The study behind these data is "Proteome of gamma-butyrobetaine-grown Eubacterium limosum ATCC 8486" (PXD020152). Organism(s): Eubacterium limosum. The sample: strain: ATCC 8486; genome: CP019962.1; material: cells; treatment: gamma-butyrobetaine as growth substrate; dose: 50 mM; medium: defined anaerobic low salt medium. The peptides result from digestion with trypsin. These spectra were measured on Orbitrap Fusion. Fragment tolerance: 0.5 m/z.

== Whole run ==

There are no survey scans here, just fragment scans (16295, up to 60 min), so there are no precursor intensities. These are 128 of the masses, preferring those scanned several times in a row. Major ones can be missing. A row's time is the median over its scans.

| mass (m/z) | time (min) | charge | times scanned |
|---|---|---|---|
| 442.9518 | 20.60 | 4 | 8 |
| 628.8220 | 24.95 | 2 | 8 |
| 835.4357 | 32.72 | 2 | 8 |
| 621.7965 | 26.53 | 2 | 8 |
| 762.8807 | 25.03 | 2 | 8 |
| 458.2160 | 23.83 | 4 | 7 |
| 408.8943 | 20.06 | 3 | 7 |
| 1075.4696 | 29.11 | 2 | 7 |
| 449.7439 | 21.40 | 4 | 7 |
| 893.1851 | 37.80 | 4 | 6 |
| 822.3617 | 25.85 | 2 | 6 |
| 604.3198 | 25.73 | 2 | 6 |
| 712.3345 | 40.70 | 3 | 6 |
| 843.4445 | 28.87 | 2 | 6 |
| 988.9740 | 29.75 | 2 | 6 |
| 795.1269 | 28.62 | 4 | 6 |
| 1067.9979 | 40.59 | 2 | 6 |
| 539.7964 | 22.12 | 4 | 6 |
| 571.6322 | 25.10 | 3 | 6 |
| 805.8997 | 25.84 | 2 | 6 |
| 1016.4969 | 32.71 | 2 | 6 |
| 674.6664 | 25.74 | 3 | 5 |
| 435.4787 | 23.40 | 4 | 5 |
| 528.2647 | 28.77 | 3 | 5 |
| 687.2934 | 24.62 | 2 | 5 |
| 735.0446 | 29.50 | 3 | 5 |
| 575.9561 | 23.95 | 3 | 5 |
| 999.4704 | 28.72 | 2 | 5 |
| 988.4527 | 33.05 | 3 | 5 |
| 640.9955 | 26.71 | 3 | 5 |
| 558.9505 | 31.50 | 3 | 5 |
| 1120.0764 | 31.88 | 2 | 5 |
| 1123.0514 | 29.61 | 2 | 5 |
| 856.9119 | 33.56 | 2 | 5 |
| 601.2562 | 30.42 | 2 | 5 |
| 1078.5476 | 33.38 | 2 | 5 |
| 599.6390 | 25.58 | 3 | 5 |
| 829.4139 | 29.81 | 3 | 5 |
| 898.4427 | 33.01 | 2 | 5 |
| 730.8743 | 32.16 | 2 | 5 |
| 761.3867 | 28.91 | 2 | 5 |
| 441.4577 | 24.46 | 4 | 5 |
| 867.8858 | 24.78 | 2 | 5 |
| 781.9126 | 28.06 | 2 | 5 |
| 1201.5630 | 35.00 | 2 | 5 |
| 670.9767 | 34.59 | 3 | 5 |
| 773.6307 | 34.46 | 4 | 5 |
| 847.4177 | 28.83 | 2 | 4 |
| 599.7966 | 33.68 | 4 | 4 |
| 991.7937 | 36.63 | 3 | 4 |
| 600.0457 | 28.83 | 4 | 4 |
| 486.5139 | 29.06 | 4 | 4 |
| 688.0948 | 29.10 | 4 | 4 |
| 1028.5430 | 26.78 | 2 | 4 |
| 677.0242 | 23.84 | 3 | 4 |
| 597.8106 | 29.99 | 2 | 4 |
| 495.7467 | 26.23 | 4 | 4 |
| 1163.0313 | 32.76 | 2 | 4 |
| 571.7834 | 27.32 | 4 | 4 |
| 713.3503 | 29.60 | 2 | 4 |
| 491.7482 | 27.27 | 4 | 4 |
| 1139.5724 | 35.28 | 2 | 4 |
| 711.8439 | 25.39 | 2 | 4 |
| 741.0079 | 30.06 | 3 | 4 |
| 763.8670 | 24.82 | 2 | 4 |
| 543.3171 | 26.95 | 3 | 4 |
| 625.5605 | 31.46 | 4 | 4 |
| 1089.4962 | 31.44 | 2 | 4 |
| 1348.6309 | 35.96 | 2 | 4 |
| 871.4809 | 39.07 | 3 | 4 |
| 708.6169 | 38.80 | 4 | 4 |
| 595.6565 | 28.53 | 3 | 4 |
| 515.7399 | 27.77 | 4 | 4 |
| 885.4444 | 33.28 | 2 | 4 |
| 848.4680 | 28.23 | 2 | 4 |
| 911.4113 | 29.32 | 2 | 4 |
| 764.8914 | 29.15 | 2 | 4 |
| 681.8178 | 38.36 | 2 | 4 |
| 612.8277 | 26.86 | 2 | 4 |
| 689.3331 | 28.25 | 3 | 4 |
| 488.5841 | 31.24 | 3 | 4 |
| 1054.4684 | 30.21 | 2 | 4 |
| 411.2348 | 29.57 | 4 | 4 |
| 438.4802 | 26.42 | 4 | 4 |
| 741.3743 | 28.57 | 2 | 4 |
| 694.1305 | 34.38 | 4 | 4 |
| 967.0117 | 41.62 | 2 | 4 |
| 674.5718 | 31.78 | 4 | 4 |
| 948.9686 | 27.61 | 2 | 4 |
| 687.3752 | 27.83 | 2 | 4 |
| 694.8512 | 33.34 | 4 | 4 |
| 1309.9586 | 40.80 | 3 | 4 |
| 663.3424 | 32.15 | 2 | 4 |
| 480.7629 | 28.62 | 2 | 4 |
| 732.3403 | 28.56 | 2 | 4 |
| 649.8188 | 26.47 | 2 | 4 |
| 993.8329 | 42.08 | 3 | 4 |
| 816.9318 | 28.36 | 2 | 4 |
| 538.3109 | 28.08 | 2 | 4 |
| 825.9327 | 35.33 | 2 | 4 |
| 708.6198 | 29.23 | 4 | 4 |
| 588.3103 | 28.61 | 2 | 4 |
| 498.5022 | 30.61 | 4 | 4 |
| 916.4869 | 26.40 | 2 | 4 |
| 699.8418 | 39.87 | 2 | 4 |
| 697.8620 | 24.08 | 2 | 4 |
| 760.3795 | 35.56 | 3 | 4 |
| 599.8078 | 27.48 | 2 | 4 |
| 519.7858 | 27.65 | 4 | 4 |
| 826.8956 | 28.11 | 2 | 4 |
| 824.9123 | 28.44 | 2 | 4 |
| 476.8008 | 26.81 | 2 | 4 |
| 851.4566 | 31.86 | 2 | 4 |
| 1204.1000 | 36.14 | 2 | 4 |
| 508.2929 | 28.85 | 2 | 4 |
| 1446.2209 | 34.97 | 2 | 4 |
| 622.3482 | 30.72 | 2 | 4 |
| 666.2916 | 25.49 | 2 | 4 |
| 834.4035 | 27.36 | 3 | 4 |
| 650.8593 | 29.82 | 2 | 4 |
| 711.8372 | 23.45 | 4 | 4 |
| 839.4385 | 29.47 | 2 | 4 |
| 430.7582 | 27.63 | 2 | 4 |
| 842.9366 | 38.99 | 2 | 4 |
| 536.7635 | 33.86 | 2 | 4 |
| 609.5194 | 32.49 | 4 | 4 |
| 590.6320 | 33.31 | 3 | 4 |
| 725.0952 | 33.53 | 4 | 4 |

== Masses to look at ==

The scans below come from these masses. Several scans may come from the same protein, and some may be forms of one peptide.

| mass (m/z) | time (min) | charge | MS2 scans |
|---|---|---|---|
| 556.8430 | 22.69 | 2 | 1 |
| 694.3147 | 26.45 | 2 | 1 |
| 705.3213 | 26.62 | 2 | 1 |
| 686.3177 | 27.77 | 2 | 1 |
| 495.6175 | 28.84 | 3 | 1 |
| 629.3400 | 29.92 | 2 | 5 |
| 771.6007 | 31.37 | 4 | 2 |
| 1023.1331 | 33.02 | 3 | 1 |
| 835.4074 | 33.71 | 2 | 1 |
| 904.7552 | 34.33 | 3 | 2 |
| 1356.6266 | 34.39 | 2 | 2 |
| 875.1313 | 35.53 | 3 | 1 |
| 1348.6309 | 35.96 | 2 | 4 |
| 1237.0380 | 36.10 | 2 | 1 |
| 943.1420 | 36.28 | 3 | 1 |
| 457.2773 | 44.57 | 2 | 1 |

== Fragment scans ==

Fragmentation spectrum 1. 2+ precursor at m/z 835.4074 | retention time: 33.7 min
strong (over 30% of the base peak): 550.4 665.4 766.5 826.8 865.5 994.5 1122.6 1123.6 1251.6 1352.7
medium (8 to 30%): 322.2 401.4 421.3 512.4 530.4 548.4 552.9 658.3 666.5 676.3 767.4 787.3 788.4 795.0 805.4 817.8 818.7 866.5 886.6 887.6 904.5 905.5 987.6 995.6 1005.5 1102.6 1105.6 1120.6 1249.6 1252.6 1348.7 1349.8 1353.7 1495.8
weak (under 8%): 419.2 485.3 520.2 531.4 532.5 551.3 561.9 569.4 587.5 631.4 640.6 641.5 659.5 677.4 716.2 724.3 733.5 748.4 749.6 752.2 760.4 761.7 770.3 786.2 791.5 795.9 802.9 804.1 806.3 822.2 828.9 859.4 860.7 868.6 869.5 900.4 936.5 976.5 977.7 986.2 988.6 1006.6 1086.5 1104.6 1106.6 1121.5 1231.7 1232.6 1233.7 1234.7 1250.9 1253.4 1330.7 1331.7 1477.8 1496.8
Proposed sequence: FGLTEQEVTDEVFR
Certainty: confident, 99%
Protein: Ornithine carbamoyltransferase (B2M23_00890, A0AAC9QR83)
Fragment matches: y(2) = 322.2; y(3) = 421.3; y(4) = 550.4; y(5) = 665.4; y(6) = 766.5; y(7) = 865.5; y(8) = 994.5; y(9) = 1122.6; y(9)++ = 561.9; y(10) = 1251.6; y(11) = 1352.7; y(12)++ = 733.5; b(4) = 419.2; b(5) = 548.4; b(6) = 676.3; b(7) = 805.4; b(8) = 904.5; b(9) = 1005.5; b(10) = 1120.6; b(11) = 1249.6; b(12) = 1348.7; b(13) = 1495.8; y(6)-H2O = 748.4; y(8)-H2O = 976.5; y(9)-H2O = 1104.6; y(9)-NH3 = 1105.6; y(9)-H2O++ = 552.9; b(4)-H2O = 401.4; b(5)-H2O = 530.4; b(6)-H2O = 658.3; b(7)-H2O = 787.3; b(9)-H2O = 987.6; b(10)-H2O = 1102.6; b(12)-H2O = 1330.7; a(5) = 520.2; precursor-H2O++ = 826.8; b(5)-H2O iso1 = 531.4; y(4) iso1 = 551.3; y(5) iso1 = 666.5; b(6) iso1 = 677.4; y(6) iso1 = 767.4; b(7) iso1 = 806.3; y(7) iso1 = 866.5; b(8) iso1 = 905.5; y(8)-H2O iso1 = 977.7; y(8) iso1 = 995.6; b(9) iso1 = 1006.6; y(9)-NH3 iso1 = 1106.6; b(10) iso1 = 1121.5; y(9) iso1 = 1123.6; y(10) iso1 = 1252.6; b(12) iso1 = 1349.8; y(11) iso1 = 1353.7; b(13) iso1 = 1496.8

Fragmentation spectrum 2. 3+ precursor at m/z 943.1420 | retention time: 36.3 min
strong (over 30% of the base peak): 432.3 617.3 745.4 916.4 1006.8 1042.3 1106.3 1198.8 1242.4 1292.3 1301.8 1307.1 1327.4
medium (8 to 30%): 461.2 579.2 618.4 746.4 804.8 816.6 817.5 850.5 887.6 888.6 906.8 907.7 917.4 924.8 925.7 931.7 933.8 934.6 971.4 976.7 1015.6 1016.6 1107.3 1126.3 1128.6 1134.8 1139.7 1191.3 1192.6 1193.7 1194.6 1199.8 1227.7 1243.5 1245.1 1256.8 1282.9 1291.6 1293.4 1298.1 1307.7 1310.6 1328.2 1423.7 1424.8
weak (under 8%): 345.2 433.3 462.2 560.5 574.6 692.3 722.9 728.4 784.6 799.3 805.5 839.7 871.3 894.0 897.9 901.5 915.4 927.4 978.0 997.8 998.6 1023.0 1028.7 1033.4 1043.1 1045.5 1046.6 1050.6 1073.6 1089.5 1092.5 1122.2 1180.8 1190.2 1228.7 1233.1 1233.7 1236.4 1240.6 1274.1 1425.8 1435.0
Proposed sequence: AGVKPEDVDEVLMGC(+57.02)VLQAAQGQSVAR
Certainty: confident, 99%
Protein: Acetyl-CoA acetyltransferase (B2M23_01195, A0AAC9QRC8)
Fragment matches: y(3) = 345.2; y(4) = 432.3; y(6) = 617.3; y(7) = 745.4; y(8) = 816.6; y(9) = 887.6; y(10) = 1015.6; y(11) = 1128.6; y(12) = 1227.7; y(14)++ = 722.9; b(11) = 1139.7; b(13)++ = 692.3; b(16)++ = 850.5; b(18)++ = 971.4; b(19)++ = 1006.8; b(20)++ = 1042.3; b(21)++ = 1106.3; b(22)++ = 1134.8; b(23)++ = 1198.8; b(24)++ = 1242.4; b(26)++ = 1327.4; y(7)-NH3 = 728.4; b(14)-NH3 = 1423.7; b(25)++ or y(24)-H2O++ = 1291.6; y(4) iso1 = 433.3; y(6) iso1 = 618.4; y(7) iso1 = 746.4; y(9) iso1 = 888.6; y(12) iso1 = 1228.7

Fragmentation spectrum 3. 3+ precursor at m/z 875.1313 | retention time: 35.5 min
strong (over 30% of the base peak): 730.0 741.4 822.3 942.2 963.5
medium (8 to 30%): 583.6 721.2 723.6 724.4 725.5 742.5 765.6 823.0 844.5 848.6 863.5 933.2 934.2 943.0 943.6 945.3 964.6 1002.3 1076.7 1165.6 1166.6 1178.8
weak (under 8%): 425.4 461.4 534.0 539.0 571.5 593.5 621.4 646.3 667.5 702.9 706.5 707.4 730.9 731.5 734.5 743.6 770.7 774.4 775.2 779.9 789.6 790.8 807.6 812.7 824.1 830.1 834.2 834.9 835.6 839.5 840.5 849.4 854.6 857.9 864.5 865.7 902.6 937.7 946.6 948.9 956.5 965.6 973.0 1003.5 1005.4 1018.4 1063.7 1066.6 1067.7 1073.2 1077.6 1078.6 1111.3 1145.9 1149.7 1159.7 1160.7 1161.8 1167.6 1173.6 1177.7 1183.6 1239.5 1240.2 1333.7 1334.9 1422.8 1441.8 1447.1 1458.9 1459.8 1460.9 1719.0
Proposed sequence: QSAVNAGIPVEVPALTLNN(+0.98)LC(+57.02)GSGLK
Certainty: possible, 55%
Could also be: QSAVNAGIPVEVPALTLN(+0.98)NLC(+57.02)GSGLK (possible, 45%)
Protein: Acetyl-CoA acetyltransferase (B2M23_01195, A0AAC9QRC8)
Fragment matches for the first candidate: y(5) = 461.4; y(6) = 621.4; y(7) = 734.5; y(9) = 963.5; y(10) = 1076.7; y(11) = 1177.7; y(14) = 1458.9; y(14)++ = 730.0; y(18)++ = 942.2; b(6) = 571.5; b(8) = 741.4; b(10) = 937.7; b(11) = 1066.6; b(12) = 1165.6; b(12)++ = 583.6; b(14) = 1333.7; b(20)++ = 1002.3; y(18)-H2O++ = 933.2; b(16)-H2O++ = 765.6; b(17)-H2O++ = 822.3; y(14)-H2O++ or y(14)-NH3++ = 721.2; y(9)-H2O or b(19)++ = 945.3; b(8) iso1 = 742.5; y(9) iso1 = 964.6; b(11) iso1 = 1067.7; y(10) iso1 = 1077.6; b(12) iso1 = 1166.6; y(14) iso1 = 1459.8

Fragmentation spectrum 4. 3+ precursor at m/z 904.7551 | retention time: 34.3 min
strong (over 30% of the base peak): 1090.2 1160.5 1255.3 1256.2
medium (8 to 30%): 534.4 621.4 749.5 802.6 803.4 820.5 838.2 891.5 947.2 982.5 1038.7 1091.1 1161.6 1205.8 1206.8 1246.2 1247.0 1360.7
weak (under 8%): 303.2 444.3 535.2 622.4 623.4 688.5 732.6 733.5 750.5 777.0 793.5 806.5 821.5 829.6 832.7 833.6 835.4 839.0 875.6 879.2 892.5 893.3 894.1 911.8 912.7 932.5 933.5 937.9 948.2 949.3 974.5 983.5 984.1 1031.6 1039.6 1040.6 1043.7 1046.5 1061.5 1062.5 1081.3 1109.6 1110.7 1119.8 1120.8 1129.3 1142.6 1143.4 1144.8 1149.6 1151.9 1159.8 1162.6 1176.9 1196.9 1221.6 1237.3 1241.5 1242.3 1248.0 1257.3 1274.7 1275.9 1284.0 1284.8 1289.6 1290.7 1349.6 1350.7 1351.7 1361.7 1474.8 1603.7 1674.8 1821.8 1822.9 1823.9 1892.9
Proposed sequence: AGLTIDDM(+15.99)DLVEANEAFAAQSC(+57.02)AVGK
Certainty: confident, 99%
Protein: Acetyl-CoA acetyltransferase (B2M23_01195, A0AAC9QRC8)
Fragment matches: y(3) = 303.2; y(5) = 534.4; y(6) = 621.4; y(7) = 749.5; y(8) = 820.5; y(9) = 891.5; y(10) = 1038.7; y(11) = 1109.6; y(15)++ = 777.0; y(21)++ = 1129.3; b(10) = 1061.5; b(11) = 1160.5; b(12) = 1289.6; b(13) = 1360.7; b(14) = 1474.8; b(15) = 1603.7; b(15)++ = 802.6; b(16) = 1674.8; b(16)++ = 838.2; b(18) = 1892.9; b(18)++ = 947.2; b(19)++ = 982.5; b(21)++ = 1090.2; b(23)++ = 1205.8; b(24)++ = 1255.3; b(11)-H2O = 1142.6; b(15)-H2O++ = 793.5; b(24)-H2O++ = 1246.2; y(5) iso1 = 535.2; y(6) iso1 = 622.4; y(7) iso1 = 750.5; y(8) iso1 = 821.5; y(9) iso1 = 892.5; y(10) iso1 = 1039.6; b(11)-H2O iso1 = 1143.4; b(11) iso1 = 1161.6; b(12) iso1 = 1290.7; b(13) iso1 = 1361.7

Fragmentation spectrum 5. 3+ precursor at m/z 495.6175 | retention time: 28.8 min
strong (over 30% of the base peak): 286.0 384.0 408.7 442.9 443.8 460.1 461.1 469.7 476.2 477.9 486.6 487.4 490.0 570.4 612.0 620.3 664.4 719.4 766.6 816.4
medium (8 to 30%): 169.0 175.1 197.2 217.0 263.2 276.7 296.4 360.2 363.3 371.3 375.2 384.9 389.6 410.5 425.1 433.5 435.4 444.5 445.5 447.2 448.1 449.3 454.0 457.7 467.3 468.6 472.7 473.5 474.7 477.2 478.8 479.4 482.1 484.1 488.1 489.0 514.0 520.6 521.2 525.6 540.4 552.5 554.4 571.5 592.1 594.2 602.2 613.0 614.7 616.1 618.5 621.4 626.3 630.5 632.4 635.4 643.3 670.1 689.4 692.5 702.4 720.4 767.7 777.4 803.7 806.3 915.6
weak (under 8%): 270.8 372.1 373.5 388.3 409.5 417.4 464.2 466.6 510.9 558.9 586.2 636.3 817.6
Proposed sequence: FDDEIVPVPVKVK
Certainty: confident, 99%
Protein: Acetyl-CoA acetyltransferase (B2M23_01195, A0AAC9QRC8)
Fragment matches: y(5) = 570.4; y(5)++ = 286.0; y(7) = 766.6; y(7)++ = 384.0; y(8)++ = 433.5; y(10)++ = 554.4; y(11)++ = 612.0; b(2) = 263.2; b(5) = 620.3; b(6) = 719.4; b(7) = 816.4; b(7)++ = 408.7; b(12)++ = 670.1; y(5)-H2O = 552.5; b(5)-H2O = 602.2; b(3)-H2O or b(6)++ = 360.2; y(5) iso1 = 571.5; b(6) iso1 = 720.4; y(7) iso1 = 767.7; b(7) iso1 = 817.6

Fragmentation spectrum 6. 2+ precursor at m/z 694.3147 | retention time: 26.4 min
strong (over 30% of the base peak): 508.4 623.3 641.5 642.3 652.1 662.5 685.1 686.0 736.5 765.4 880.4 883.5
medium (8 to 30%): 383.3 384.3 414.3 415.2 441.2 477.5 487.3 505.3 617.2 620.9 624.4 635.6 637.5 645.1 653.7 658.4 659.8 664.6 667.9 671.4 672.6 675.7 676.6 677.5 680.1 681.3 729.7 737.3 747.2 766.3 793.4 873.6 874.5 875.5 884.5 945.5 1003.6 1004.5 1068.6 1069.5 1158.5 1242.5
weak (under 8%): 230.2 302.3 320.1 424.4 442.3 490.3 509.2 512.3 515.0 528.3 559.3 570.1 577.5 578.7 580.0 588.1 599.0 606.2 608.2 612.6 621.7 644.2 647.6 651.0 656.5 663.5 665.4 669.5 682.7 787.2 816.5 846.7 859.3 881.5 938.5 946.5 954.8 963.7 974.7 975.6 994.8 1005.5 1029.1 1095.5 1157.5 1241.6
Proposed sequence: M(+15.99)GDGQFIDTM(+15.99)IK
Certainty: confident, 99%
Protein: Acetyl-CoA acetyltransferase (B2M23_01195, A0AAC9QRC8)
Fragment matches: y(4) = 508.4; y(5) = 623.3; y(6) = 736.5; y(7) = 883.5; y(9) = 1068.6; y(11)++ = 620.9; b(3) = 320.1; b(5) = 505.3; b(6) = 652.1; b(7) = 765.4; b(8) = 880.4; b(11) = 1241.6; y(4)-H2O = 490.3; b(3)-H2O = 302.3; precursor-H2O++ = 685.1; y(4) iso1 = 509.2; y(5) iso1 = 624.4; y(6) iso1 = 737.3; b(7) iso1 = 766.3; b(8) iso1 = 881.5; y(7) iso1 = 884.5; y(9) iso1 = 1069.5

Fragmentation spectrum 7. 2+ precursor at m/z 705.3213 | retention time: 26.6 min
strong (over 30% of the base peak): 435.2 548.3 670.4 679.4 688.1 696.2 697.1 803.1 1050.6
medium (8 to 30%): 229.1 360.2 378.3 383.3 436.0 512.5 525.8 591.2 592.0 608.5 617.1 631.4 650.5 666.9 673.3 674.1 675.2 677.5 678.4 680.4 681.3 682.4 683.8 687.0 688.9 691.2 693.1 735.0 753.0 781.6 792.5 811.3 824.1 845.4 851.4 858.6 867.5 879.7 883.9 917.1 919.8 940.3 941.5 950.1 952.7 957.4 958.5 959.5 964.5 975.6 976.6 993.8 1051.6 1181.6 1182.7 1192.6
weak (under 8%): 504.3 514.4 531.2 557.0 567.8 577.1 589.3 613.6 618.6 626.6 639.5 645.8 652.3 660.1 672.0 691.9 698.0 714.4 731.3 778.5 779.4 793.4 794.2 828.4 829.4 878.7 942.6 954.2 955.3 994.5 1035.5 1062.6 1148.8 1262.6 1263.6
Proposed sequence: NNMGNSLMIGC(+57.02)AK
Certainty: confident, 99%
Protein: Ornithine carbamoyltransferase (B2M23_00890, A0AAC9QR83)
Fragment matches: y(3) = 378.3; y(4) = 435.2; y(5) = 548.3; y(6) = 679.4; y(7) = 792.5; y(8) = 879.7; y(10) = 1050.6; y(10)++ = 525.8; y(11) = 1181.6; b(2) = 229.1; b(3) = 360.2; b(7) = 731.3; b(9) = 975.6; b(11) = 1192.6; b(5)-NH3 = 514.4; b(7)-NH3 = 714.4; b(8)-NH3 = 845.4; b(9)-H2O = 957.4; b(9)-NH3 = 958.5; precursor-H2O++ = 696.2; y(4) iso1 = 436.0; y(6) iso1 = 680.4; y(7) iso1 = 793.4; b(9)-NH3 iso1 = 959.5; b(9) iso1 = 976.6; y(10) iso1 = 1051.6; y(11) iso1 = 1182.7

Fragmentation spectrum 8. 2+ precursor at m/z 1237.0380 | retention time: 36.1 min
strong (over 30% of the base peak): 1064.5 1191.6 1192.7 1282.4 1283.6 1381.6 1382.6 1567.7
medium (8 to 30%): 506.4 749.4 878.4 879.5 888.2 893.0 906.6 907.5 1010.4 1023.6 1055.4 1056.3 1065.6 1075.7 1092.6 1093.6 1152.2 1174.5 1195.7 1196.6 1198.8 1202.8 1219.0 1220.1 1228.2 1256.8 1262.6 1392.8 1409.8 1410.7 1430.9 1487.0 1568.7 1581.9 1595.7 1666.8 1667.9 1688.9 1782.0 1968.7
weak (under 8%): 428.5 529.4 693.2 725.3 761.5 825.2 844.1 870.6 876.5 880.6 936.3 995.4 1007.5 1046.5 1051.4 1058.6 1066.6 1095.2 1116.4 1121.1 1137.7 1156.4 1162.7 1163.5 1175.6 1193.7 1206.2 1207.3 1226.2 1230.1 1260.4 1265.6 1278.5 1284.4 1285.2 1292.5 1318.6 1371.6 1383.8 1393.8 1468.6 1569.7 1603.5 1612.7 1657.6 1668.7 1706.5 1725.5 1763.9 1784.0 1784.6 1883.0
Proposed sequence: GADAIYTDVWVSMGEEDQMAER
Certainty: confident, 99%
Protein: Ornithine carbamoyltransferase (B2M23_00890, A0AAC9QR83)
Fragment matches: y(4) = 506.4; y(6) = 749.4; y(7) = 878.4; y(8) = 1007.5; y(9) = 1064.5; y(10) = 1195.7; y(11) = 1282.4; y(12) = 1381.6; y(13) = 1567.7; y(14) = 1666.8; y(15) = 1782.0; y(16) = 1883.0; y(17)++ = 1023.6; b(5) = 428.5; b(9) = 906.6; b(10) = 1092.6; b(11) = 1191.6; b(12) = 1278.5; b(13) = 1409.8; b(15) = 1595.7; y(9)-H2O = 1046.5; y(11)-NH3 = 1265.6; y(15)-H2O = 1763.9; precursor-H2O++ = 1228.2; y(9) iso1 = 1065.6; b(11) iso1 = 1192.7; y(10) iso1 = 1196.6; y(11) iso1 = 1283.6; y(12) iso1 = 1382.6; b(13) iso1 = 1410.7; y(13) iso1 = 1568.7

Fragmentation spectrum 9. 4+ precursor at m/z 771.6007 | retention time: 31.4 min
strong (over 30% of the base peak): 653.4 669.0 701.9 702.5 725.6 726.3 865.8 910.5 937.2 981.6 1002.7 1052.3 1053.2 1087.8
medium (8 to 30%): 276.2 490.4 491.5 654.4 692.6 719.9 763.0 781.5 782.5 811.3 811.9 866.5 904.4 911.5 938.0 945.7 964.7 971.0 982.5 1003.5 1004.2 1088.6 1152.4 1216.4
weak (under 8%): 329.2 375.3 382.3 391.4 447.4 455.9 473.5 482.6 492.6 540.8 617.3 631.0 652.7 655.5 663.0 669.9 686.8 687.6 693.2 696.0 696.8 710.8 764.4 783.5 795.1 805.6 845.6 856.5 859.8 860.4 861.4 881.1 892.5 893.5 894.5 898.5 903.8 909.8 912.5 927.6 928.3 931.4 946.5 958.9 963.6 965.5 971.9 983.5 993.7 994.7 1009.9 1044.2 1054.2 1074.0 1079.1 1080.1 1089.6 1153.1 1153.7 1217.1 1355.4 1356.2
Proposed sequence: DGLTDAFNHYHM(+15.99)GITAENVAEQYDVTR
Certainty: confident, 98%
Protein: Acetyl-CoA acetyltransferase (B2M23_01195, A0AAC9QRC8)
Fragment matches: y(2) = 276.2; y(3) = 375.3; y(4) = 490.4; y(5) = 653.4; y(6) = 781.5; y(6)++ = 391.4; y(7) = 910.5; y(7)++ = 455.9; y(8) = 981.6; b(14)++ = 795.1; b(15)++ = 845.6; b(16)++ = 881.1; b(17)++ = 945.7; b(18)++ = 1002.7; b(18)+++ = 669.0; b(19)++ = 1052.3; b(19)+++ = 701.9; b(20)++ = 1087.8; b(20)+++ = 725.6; b(21)++ = 1152.4; b(22)++ = 1216.4; b(22)+++ = 811.3; b(23)+++ = 865.8; b(24)++ = 1355.4; y(6)-NH3 = 764.4; y(7)-H2O = 892.5; y(8)-H2O = 963.6; b(25)+++ or b(17)-NH3++ = 937.2; y(5) iso1 = 654.4; y(6) iso1 = 782.5; y(7) iso1 = 911.5; y(8) iso1 = 982.5

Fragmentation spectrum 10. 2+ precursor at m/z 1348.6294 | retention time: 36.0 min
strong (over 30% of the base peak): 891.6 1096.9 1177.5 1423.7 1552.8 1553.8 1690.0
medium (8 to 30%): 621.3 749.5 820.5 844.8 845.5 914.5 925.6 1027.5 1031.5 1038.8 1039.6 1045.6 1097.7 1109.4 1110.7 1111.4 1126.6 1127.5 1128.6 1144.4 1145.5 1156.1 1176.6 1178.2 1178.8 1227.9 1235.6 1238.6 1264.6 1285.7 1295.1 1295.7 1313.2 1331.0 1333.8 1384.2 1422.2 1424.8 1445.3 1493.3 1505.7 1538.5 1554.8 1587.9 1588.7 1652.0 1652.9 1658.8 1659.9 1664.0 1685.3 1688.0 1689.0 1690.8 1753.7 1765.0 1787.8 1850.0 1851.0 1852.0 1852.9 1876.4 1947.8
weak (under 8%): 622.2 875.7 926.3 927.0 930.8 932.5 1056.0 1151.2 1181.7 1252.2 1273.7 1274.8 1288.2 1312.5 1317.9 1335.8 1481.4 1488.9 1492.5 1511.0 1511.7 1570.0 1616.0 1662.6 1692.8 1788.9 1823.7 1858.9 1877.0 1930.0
Against scan 4, the neutral mass is about 16.00 Da lighter. The peaks in common include scan 4's y(6), y(7), y(8) and y(9). Shifted by that mass: scan 4's b(10) to 1045.6, b(12) to 1273.7, b(15) to 1587.9, b(16) to 1658.8, b(18) to 1877.0.
Proposed sequence: AGLTIDDMDLVEANEAFAAQSC(+57.02)AVGK
Certainty: confident, 99%
Protein: Acetyl-CoA acetyltransferase (B2M23_01195, A0AAC9QRC8)
Fragment matches: y(6) = 621.3; y(7) = 749.5; y(8) = 820.5; y(9) = 891.6; y(12) = 1238.6; y(14) = 1423.7; y(15) = 1552.8; y(16) = 1652.0; y(17) = 1765.0; y(22)++ = 1177.5; y(25)++ = 1313.2; b(9) = 932.5; b(10) = 1045.6; b(12) = 1273.7; b(15) = 1587.9; b(16) = 1658.8; b(18) = 1877.0; b(19) = 1947.8; y(13)-NH3 = 1335.8; b(9)-H2O = 914.5; b(10)-H2O = 1027.5; b(11)-H2O = 1126.6; b(17)-H2O = 1787.8; b(18)-H2O = 1858.9; b(19)-H2O = 1930.0; b(11)-H2O iso1 = 1127.5; b(12) iso1 = 1274.8; y(14) iso1 = 1424.8; y(15) iso1 = 1553.8; y(16) iso1 = 1652.9; b(16) iso1 = 1659.9

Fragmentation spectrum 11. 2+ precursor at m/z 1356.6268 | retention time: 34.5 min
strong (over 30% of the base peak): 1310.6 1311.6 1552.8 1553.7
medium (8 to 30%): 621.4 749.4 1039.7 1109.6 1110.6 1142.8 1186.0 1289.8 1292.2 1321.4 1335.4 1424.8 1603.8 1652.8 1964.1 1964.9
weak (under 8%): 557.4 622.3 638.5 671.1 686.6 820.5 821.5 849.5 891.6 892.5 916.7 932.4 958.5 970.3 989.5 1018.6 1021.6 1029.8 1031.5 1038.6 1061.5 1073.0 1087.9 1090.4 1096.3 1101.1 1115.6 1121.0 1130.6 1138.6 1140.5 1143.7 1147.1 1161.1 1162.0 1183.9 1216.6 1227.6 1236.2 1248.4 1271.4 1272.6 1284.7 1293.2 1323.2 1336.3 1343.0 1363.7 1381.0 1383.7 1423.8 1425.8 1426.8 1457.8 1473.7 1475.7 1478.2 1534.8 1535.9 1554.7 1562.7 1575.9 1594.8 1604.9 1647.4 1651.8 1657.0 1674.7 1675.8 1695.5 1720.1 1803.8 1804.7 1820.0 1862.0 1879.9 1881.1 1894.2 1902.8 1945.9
Same neutral mass as scan 4, at another charge and at about the same time. The peaks in common include that scan's b(12), b(15), y(6), y(7), y(8), y(9), y(10) and y(11).
Proposed sequence: AGLTIDDM(+15.99)DLVEANEAFAAQSC(+57.02)AVGK
Certainty: confident, 99%
Protein: Acetyl-CoA acetyltransferase (B2M23_01195, A0AAC9QRC8)
Fragment matches: y(6) = 621.4; y(7) = 749.4; y(8) = 820.5; y(9) = 891.6; y(10) = 1038.6; y(11) = 1109.6; y(14) = 1423.8; y(15) = 1552.8; y(16) = 1651.8; y(22)++ = 1186.0; y(23)++ = 1236.2; y(25)++ = 1321.4; b(10) = 1061.5; b(12) = 1289.8; b(15) = 1603.8; b(19) = 1964.1; y(10)-NH3 = 1021.6; y(15)-H2O = 1534.8; y(18)-H2O = 1862.0; b(11)-H2O = 1142.8; b(14)-NH3 = 1457.8; y(6) iso1 = 622.3; y(8) iso1 = 821.5; b(11)-H2O iso1 = 1143.7; y(15) iso1 = 1553.7; b(15) iso1 = 1604.9

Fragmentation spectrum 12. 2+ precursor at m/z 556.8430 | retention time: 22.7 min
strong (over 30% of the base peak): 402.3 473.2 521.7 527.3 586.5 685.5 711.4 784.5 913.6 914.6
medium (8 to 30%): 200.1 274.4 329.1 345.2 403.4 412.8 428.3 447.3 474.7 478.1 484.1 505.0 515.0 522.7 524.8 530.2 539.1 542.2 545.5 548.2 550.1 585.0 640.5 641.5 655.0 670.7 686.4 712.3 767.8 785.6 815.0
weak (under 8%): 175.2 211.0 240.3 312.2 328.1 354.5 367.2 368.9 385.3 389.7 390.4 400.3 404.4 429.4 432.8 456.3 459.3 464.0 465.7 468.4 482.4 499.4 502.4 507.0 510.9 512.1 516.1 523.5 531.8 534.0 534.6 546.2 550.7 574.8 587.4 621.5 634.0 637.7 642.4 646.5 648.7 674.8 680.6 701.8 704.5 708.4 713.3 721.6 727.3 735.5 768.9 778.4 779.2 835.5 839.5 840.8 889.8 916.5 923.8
Proposed sequence: AKEVVLAGAVR
Certainty: confident, 99%
Protein: Acetyl-CoA acetyltransferase (B2M23_01195, A0AAC9QRC8)
Fragment matches: y(1) = 175.2; y(2) = 274.4; y(3) = 345.2; y(4) = 402.3; y(5) = 473.2; y(6) = 586.5; y(7) = 685.5; y(8) = 784.5; y(9) = 913.6; y(10)++ = 521.7; b(2) = 200.1; b(3) = 329.1; b(4) = 428.3; b(5) = 527.3; b(6) = 640.5; b(7) = 711.4; b(9) = 839.5; y(5)-NH3 = 456.3; b(3)-NH3 = 312.2; a(4) = 400.3; precursor-H2O++ = 548.2; y(4) iso1 = 403.4; b(4) iso1 = 429.4; y(6) iso1 = 587.4; b(6) iso1 = 641.5; y(7) iso1 = 686.4; b(7) iso1 = 712.3; y(8) iso1 = 785.6; y(9) iso1 = 914.6

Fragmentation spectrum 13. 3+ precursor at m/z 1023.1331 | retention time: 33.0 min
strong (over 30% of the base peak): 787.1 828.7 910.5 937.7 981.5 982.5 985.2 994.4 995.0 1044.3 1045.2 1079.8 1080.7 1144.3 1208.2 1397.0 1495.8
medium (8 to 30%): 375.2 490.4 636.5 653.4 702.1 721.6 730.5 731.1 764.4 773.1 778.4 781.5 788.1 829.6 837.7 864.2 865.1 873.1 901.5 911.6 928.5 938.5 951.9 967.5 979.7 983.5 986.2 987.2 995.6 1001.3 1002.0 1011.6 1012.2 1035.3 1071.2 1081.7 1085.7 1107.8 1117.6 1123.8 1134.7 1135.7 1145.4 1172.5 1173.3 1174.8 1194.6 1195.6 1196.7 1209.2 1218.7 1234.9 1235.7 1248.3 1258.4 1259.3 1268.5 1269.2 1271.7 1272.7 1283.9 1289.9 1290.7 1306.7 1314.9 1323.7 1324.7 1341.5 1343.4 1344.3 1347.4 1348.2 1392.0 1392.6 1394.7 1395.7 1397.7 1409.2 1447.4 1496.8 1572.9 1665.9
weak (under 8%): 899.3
Relative to scan 9, the neutral mass is about 16.00 Da lighter. The peaks in common include that scan's y(3), y(4), y(5), y(6), y(7) and y(8). Shifted by that mass, divided by the ion's charge: that scan's b(14)++ to 787.1, b(15)++ to 837.7, b(16)++ to 873.1, b(17)++ to 937.7, b(18)++ to 994.4.
Proposed sequence: DGLTDAFNHYHMGITAENVAEQYDVTR
Certainty: confident, 99%
Protein: Acetyl-CoA acetyltransferase (B2M23_01195, A0AAC9QRC8)
Fragment matches: y(3) = 375.2; y(4) = 490.4; y(5) = 653.4; y(6) = 781.5; y(7) = 910.5; y(8) = 981.5; y(10) = 1194.6; y(11) = 1323.7; y(12) = 1394.7; y(13) = 1495.8; y(15) = 1665.9; y(16)++ = 899.3; y(17)++ = 967.5; y(19)++ = 1117.6; y(20)++ = 1174.8; y(21)++ = 1248.3; y(22)++ = 1283.9; y(23)++ = 1341.5; y(24)++ = 1392.0; y(26)+++ = 985.2; b(11) = 1271.7; b(11)++ = 636.5; b(13)++ = 730.5; b(14) = 1572.9; b(14)++ = 787.1; b(15)++ = 837.7; b(16)++ = 873.1; b(17)++ = 937.7; b(18)++ = 994.4; b(19)++ = 1044.3; b(20)++ = 1079.8; b(21)++ = 1144.3; b(22)++ = 1208.2; b(23)++ = 1289.9; b(24)++ = 1347.4; b(25)++ = 1397.0; b(26)++ = 1447.4; y(6)-NH3 = 764.4; b(15)-H2O++ = 828.7; b(17)-H2O++ or y(24)+++ = 928.5; y(7) iso1 = 911.6; y(8) iso1 = 982.5; y(10) iso1 = 1195.6; b(11) iso1 = 1272.7; y(11) iso1 = 1324.7; y(12) iso1 = 1395.7; y(13) iso1 = 1496.8

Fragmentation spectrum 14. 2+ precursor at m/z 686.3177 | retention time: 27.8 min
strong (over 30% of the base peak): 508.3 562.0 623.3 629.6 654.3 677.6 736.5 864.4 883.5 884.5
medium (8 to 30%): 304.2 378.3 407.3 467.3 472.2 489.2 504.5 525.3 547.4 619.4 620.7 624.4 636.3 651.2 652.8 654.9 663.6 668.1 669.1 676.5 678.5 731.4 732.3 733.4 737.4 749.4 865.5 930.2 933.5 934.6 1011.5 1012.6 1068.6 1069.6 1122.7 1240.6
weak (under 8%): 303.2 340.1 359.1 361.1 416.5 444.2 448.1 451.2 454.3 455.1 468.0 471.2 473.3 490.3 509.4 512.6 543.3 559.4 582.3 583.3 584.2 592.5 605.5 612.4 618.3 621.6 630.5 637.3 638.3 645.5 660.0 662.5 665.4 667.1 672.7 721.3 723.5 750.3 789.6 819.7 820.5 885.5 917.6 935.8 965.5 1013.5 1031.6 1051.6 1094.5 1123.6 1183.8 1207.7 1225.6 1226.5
Against scan 6, this peptide measures about 15.99 Da lighter. Recurring here: that scan's y(4), y(5), y(6), y(7) and y(9). Moved by the same mass: that scan's b(3) to 304.2, b(5) to 489.2, b(6) to 636.3, b(7) to 749.4, b(8) to 864.4.
Proposed sequence: MGDGQFIDTM(+15.99)IK
Certainty: confident, 99%
Protein: Acetyl-CoA acetyltransferase (B2M23_01195, A0AAC9QRC8)
Fragment matches: y(3) = 407.3; y(4) = 508.3; y(5) = 623.3; y(6) = 736.5; y(7) = 883.5; y(8) = 1011.5; y(9) = 1068.6; y(11) = 1240.6; b(3) = 304.2; b(4) = 361.1; b(5) = 489.2; b(6) = 636.3; b(7) = 749.4; b(8) = 864.4; b(9) = 965.5; b(11) = 1225.6; y(9)-NH3 = 1051.6; b(5)-H2O = 471.2; b(5)-NH3 = 472.2; b(6)-H2O = 618.3; b(10)-H2O = 1094.5; precursor-H2O++ = 677.6; b(5)-NH3 iso1 = 473.3; y(4) iso1 = 509.4; y(5) iso1 = 624.4; b(6) iso1 = 637.3; y(6) iso1 = 737.4; b(7) iso1 = 750.3; y(7) iso1 = 884.5; y(9) iso1 = 1069.6; b(11) iso1 = 1226.5

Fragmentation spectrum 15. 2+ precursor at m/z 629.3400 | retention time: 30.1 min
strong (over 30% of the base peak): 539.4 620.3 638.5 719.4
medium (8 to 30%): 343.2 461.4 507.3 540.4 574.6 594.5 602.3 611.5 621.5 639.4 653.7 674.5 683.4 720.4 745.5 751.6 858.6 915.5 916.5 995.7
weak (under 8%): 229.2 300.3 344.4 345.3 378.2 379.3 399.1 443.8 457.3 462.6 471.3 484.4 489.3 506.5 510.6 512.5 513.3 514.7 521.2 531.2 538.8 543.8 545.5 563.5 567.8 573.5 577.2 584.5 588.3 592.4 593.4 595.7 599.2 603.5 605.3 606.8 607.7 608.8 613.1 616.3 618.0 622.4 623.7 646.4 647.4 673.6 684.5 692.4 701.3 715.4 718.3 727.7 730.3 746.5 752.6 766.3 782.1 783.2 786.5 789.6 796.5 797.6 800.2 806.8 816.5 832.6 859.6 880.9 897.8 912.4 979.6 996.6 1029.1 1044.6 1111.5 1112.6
Compared with scan 5, the neutral mass is about 227.17 Da lighter. Recurring here: that scan's b(6) and b(7). Shifted by that mass: scan 5's y(5) to 343.2 (y(3) here), y(7) to 539.4 (y(5) here).
Proposed sequence: FDDEIVPVPVK
Certainty: confident, 99%
Protein: Acetyl-CoA acetyltransferase (B2M23_01195, A0AAC9QRC8)
Fragment matches: y(3) = 343.2; y(5) = 539.4; y(6) = 638.5; y(7) = 751.6; y(9) = 995.7; b(3) = 378.2; b(4) = 507.3; b(6) = 719.4; b(7) = 816.5; b(8) = 915.5; b(10) = 1111.5; y(2)-NH3 = 229.2; b(5)-H2O = 602.3; y(5) iso1 = 540.4; b(5)-H2O iso1 = 603.5; y(6) iso1 = 639.4; b(6) iso1 = 720.4; y(7) iso1 = 752.6; b(8) iso1 = 916.5; y(9) iso1 = 996.6; b(10) iso1 = 1112.6

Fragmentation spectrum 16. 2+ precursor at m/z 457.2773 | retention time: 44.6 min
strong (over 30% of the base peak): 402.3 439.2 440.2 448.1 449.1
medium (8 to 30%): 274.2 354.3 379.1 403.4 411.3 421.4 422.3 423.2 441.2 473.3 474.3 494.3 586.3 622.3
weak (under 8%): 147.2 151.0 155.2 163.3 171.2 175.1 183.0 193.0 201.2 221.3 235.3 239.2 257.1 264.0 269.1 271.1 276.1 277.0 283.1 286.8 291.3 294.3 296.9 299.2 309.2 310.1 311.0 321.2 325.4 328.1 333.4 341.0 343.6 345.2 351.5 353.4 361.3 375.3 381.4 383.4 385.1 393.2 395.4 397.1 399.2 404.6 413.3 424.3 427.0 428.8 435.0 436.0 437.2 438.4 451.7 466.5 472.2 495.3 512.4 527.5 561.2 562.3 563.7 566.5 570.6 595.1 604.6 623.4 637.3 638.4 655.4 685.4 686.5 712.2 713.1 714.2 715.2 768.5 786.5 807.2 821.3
Compared with scan 12, the neutral mass is about 199.13 Da lighter. The peaks in common include that scan's y(1), y(2), y(3), y(4), y(5), y(6) and y(7). Shifted by that mass: scan 12's b(7) to 512.4 (b(5) here).
Proposed sequence: EVVLAGAVR
Certainty: confident, 99%
Protein: Acetyl-CoA acetyltransferase (B2M23_01195, A0AAC9QRC8)
Fragment matches: y(1) = 175.1; y(2) = 274.2; y(3) = 345.2; y(4) = 402.3; y(5) = 473.3; y(6) = 586.3; y(7) = 685.4; b(5) = 512.4; b(4)-H2O = 423.2; b(5)-H2O = 494.3; b(7)-H2O = 622.3; precursor-H2O++ = 448.1; y(4) iso1 = 403.4; b(4)-H2O iso1 = 424.3; y(5) iso1 = 474.3; b(5)-H2O iso1 = 495.3; b(7)-H2O iso1 = 623.4

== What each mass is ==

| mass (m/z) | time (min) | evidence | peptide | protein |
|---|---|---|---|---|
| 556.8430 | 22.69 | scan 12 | AKEVVLAGAVR | Acetyl-CoA acetyltransferase (A0AAC9QRC8) |
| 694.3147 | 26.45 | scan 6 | M(+15.99)GDGQFIDTM(+15.99)IK | Acetyl-CoA acetyltransferase (A0AAC9QRC8) |
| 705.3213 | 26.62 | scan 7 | NNMGNSLMIGC(+57.02)AK | Ornithine carbamoyltransferase (A0AAC9QR83) |
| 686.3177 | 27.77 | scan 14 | MGDGQFIDTM(+15.99)IK | Acetyl-CoA acetyltransferase (A0AAC9QRC8) |
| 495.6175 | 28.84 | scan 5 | FDDEIVPVPVKVK | Acetyl-CoA acetyltransferase (A0AAC9QRC8) |
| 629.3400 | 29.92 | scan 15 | FDDEIVPVPVK | Acetyl-CoA acetyltransferase (A0AAC9QRC8) |
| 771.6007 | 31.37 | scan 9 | DGLTDAFNHYHM(+15.99)GITAENVAEQYDVTR | Acetyl-CoA acetyltransferase (A0AAC9QRC8) |
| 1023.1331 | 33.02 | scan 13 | DGLTDAFNHYHMGITAENVAEQYDVTR | Acetyl-CoA acetyltransferase (A0AAC9QRC8) |
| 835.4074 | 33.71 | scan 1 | FGLTEQEVTDEVFR | Ornithine carbamoyltransferase (A0AAC9QR83) |
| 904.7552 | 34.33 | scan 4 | AGLTIDDM(+15.99)DLVEANEAFAAQSC(+57.02)AVGK | Acetyl-CoA acetyltransferase (A0AAC9QRC8) |
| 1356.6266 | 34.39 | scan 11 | AGLTIDDM(+15.99)DLVEANEAFAAQSC(+57.02)AVGK | Acetyl-CoA acetyltransferase (A0AAC9QRC8) |
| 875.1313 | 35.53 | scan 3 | QSAVNAGIPVEVPALTLNN(+0.98)LC(+57.02)GSGLK (site uncertain) | Acetyl-CoA acetyltransferase (A0AAC9QRC8) |
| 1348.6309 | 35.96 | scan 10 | AGLTIDDMDLVEANEAFAAQSC(+57.02)AVGK | Acetyl-CoA acetyltransferase (A0AAC9QRC8) |
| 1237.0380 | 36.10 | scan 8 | GADAIYTDVWVSMGEEDQMAER | Ornithine carbamoyltransferase (A0AAC9QR83) |
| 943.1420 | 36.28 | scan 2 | AGVKPEDVDEVLMGC(+57.02)VLQAAQGQSVAR | Acetyl-CoA acetyltransferase (A0AAC9QRC8) |
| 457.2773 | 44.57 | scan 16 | EVVLAGAVR | Acetyl-CoA acetyltransferase (A0AAC9QRC8) |

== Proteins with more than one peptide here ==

- Scans 1, 7 and 8: 3 peptides of Ornithine carbamoyltransferase (B2M23_00890, A0AAC9QR83). These scans cover residues 164-176, 222-243 and 289-302 of its 341 residues.
- Scans 2, 3, 4, 5, 6, 9, 10, 11, 12, 13, 14, 15 and 16: 9 peptides of Acetyl-CoA acetyltransferase (B2M23_01195, A0AAC9QRC8). These scans cover residues 2-12, 42-94, 135-173, 196-208 and 304-329 of its 393 residues.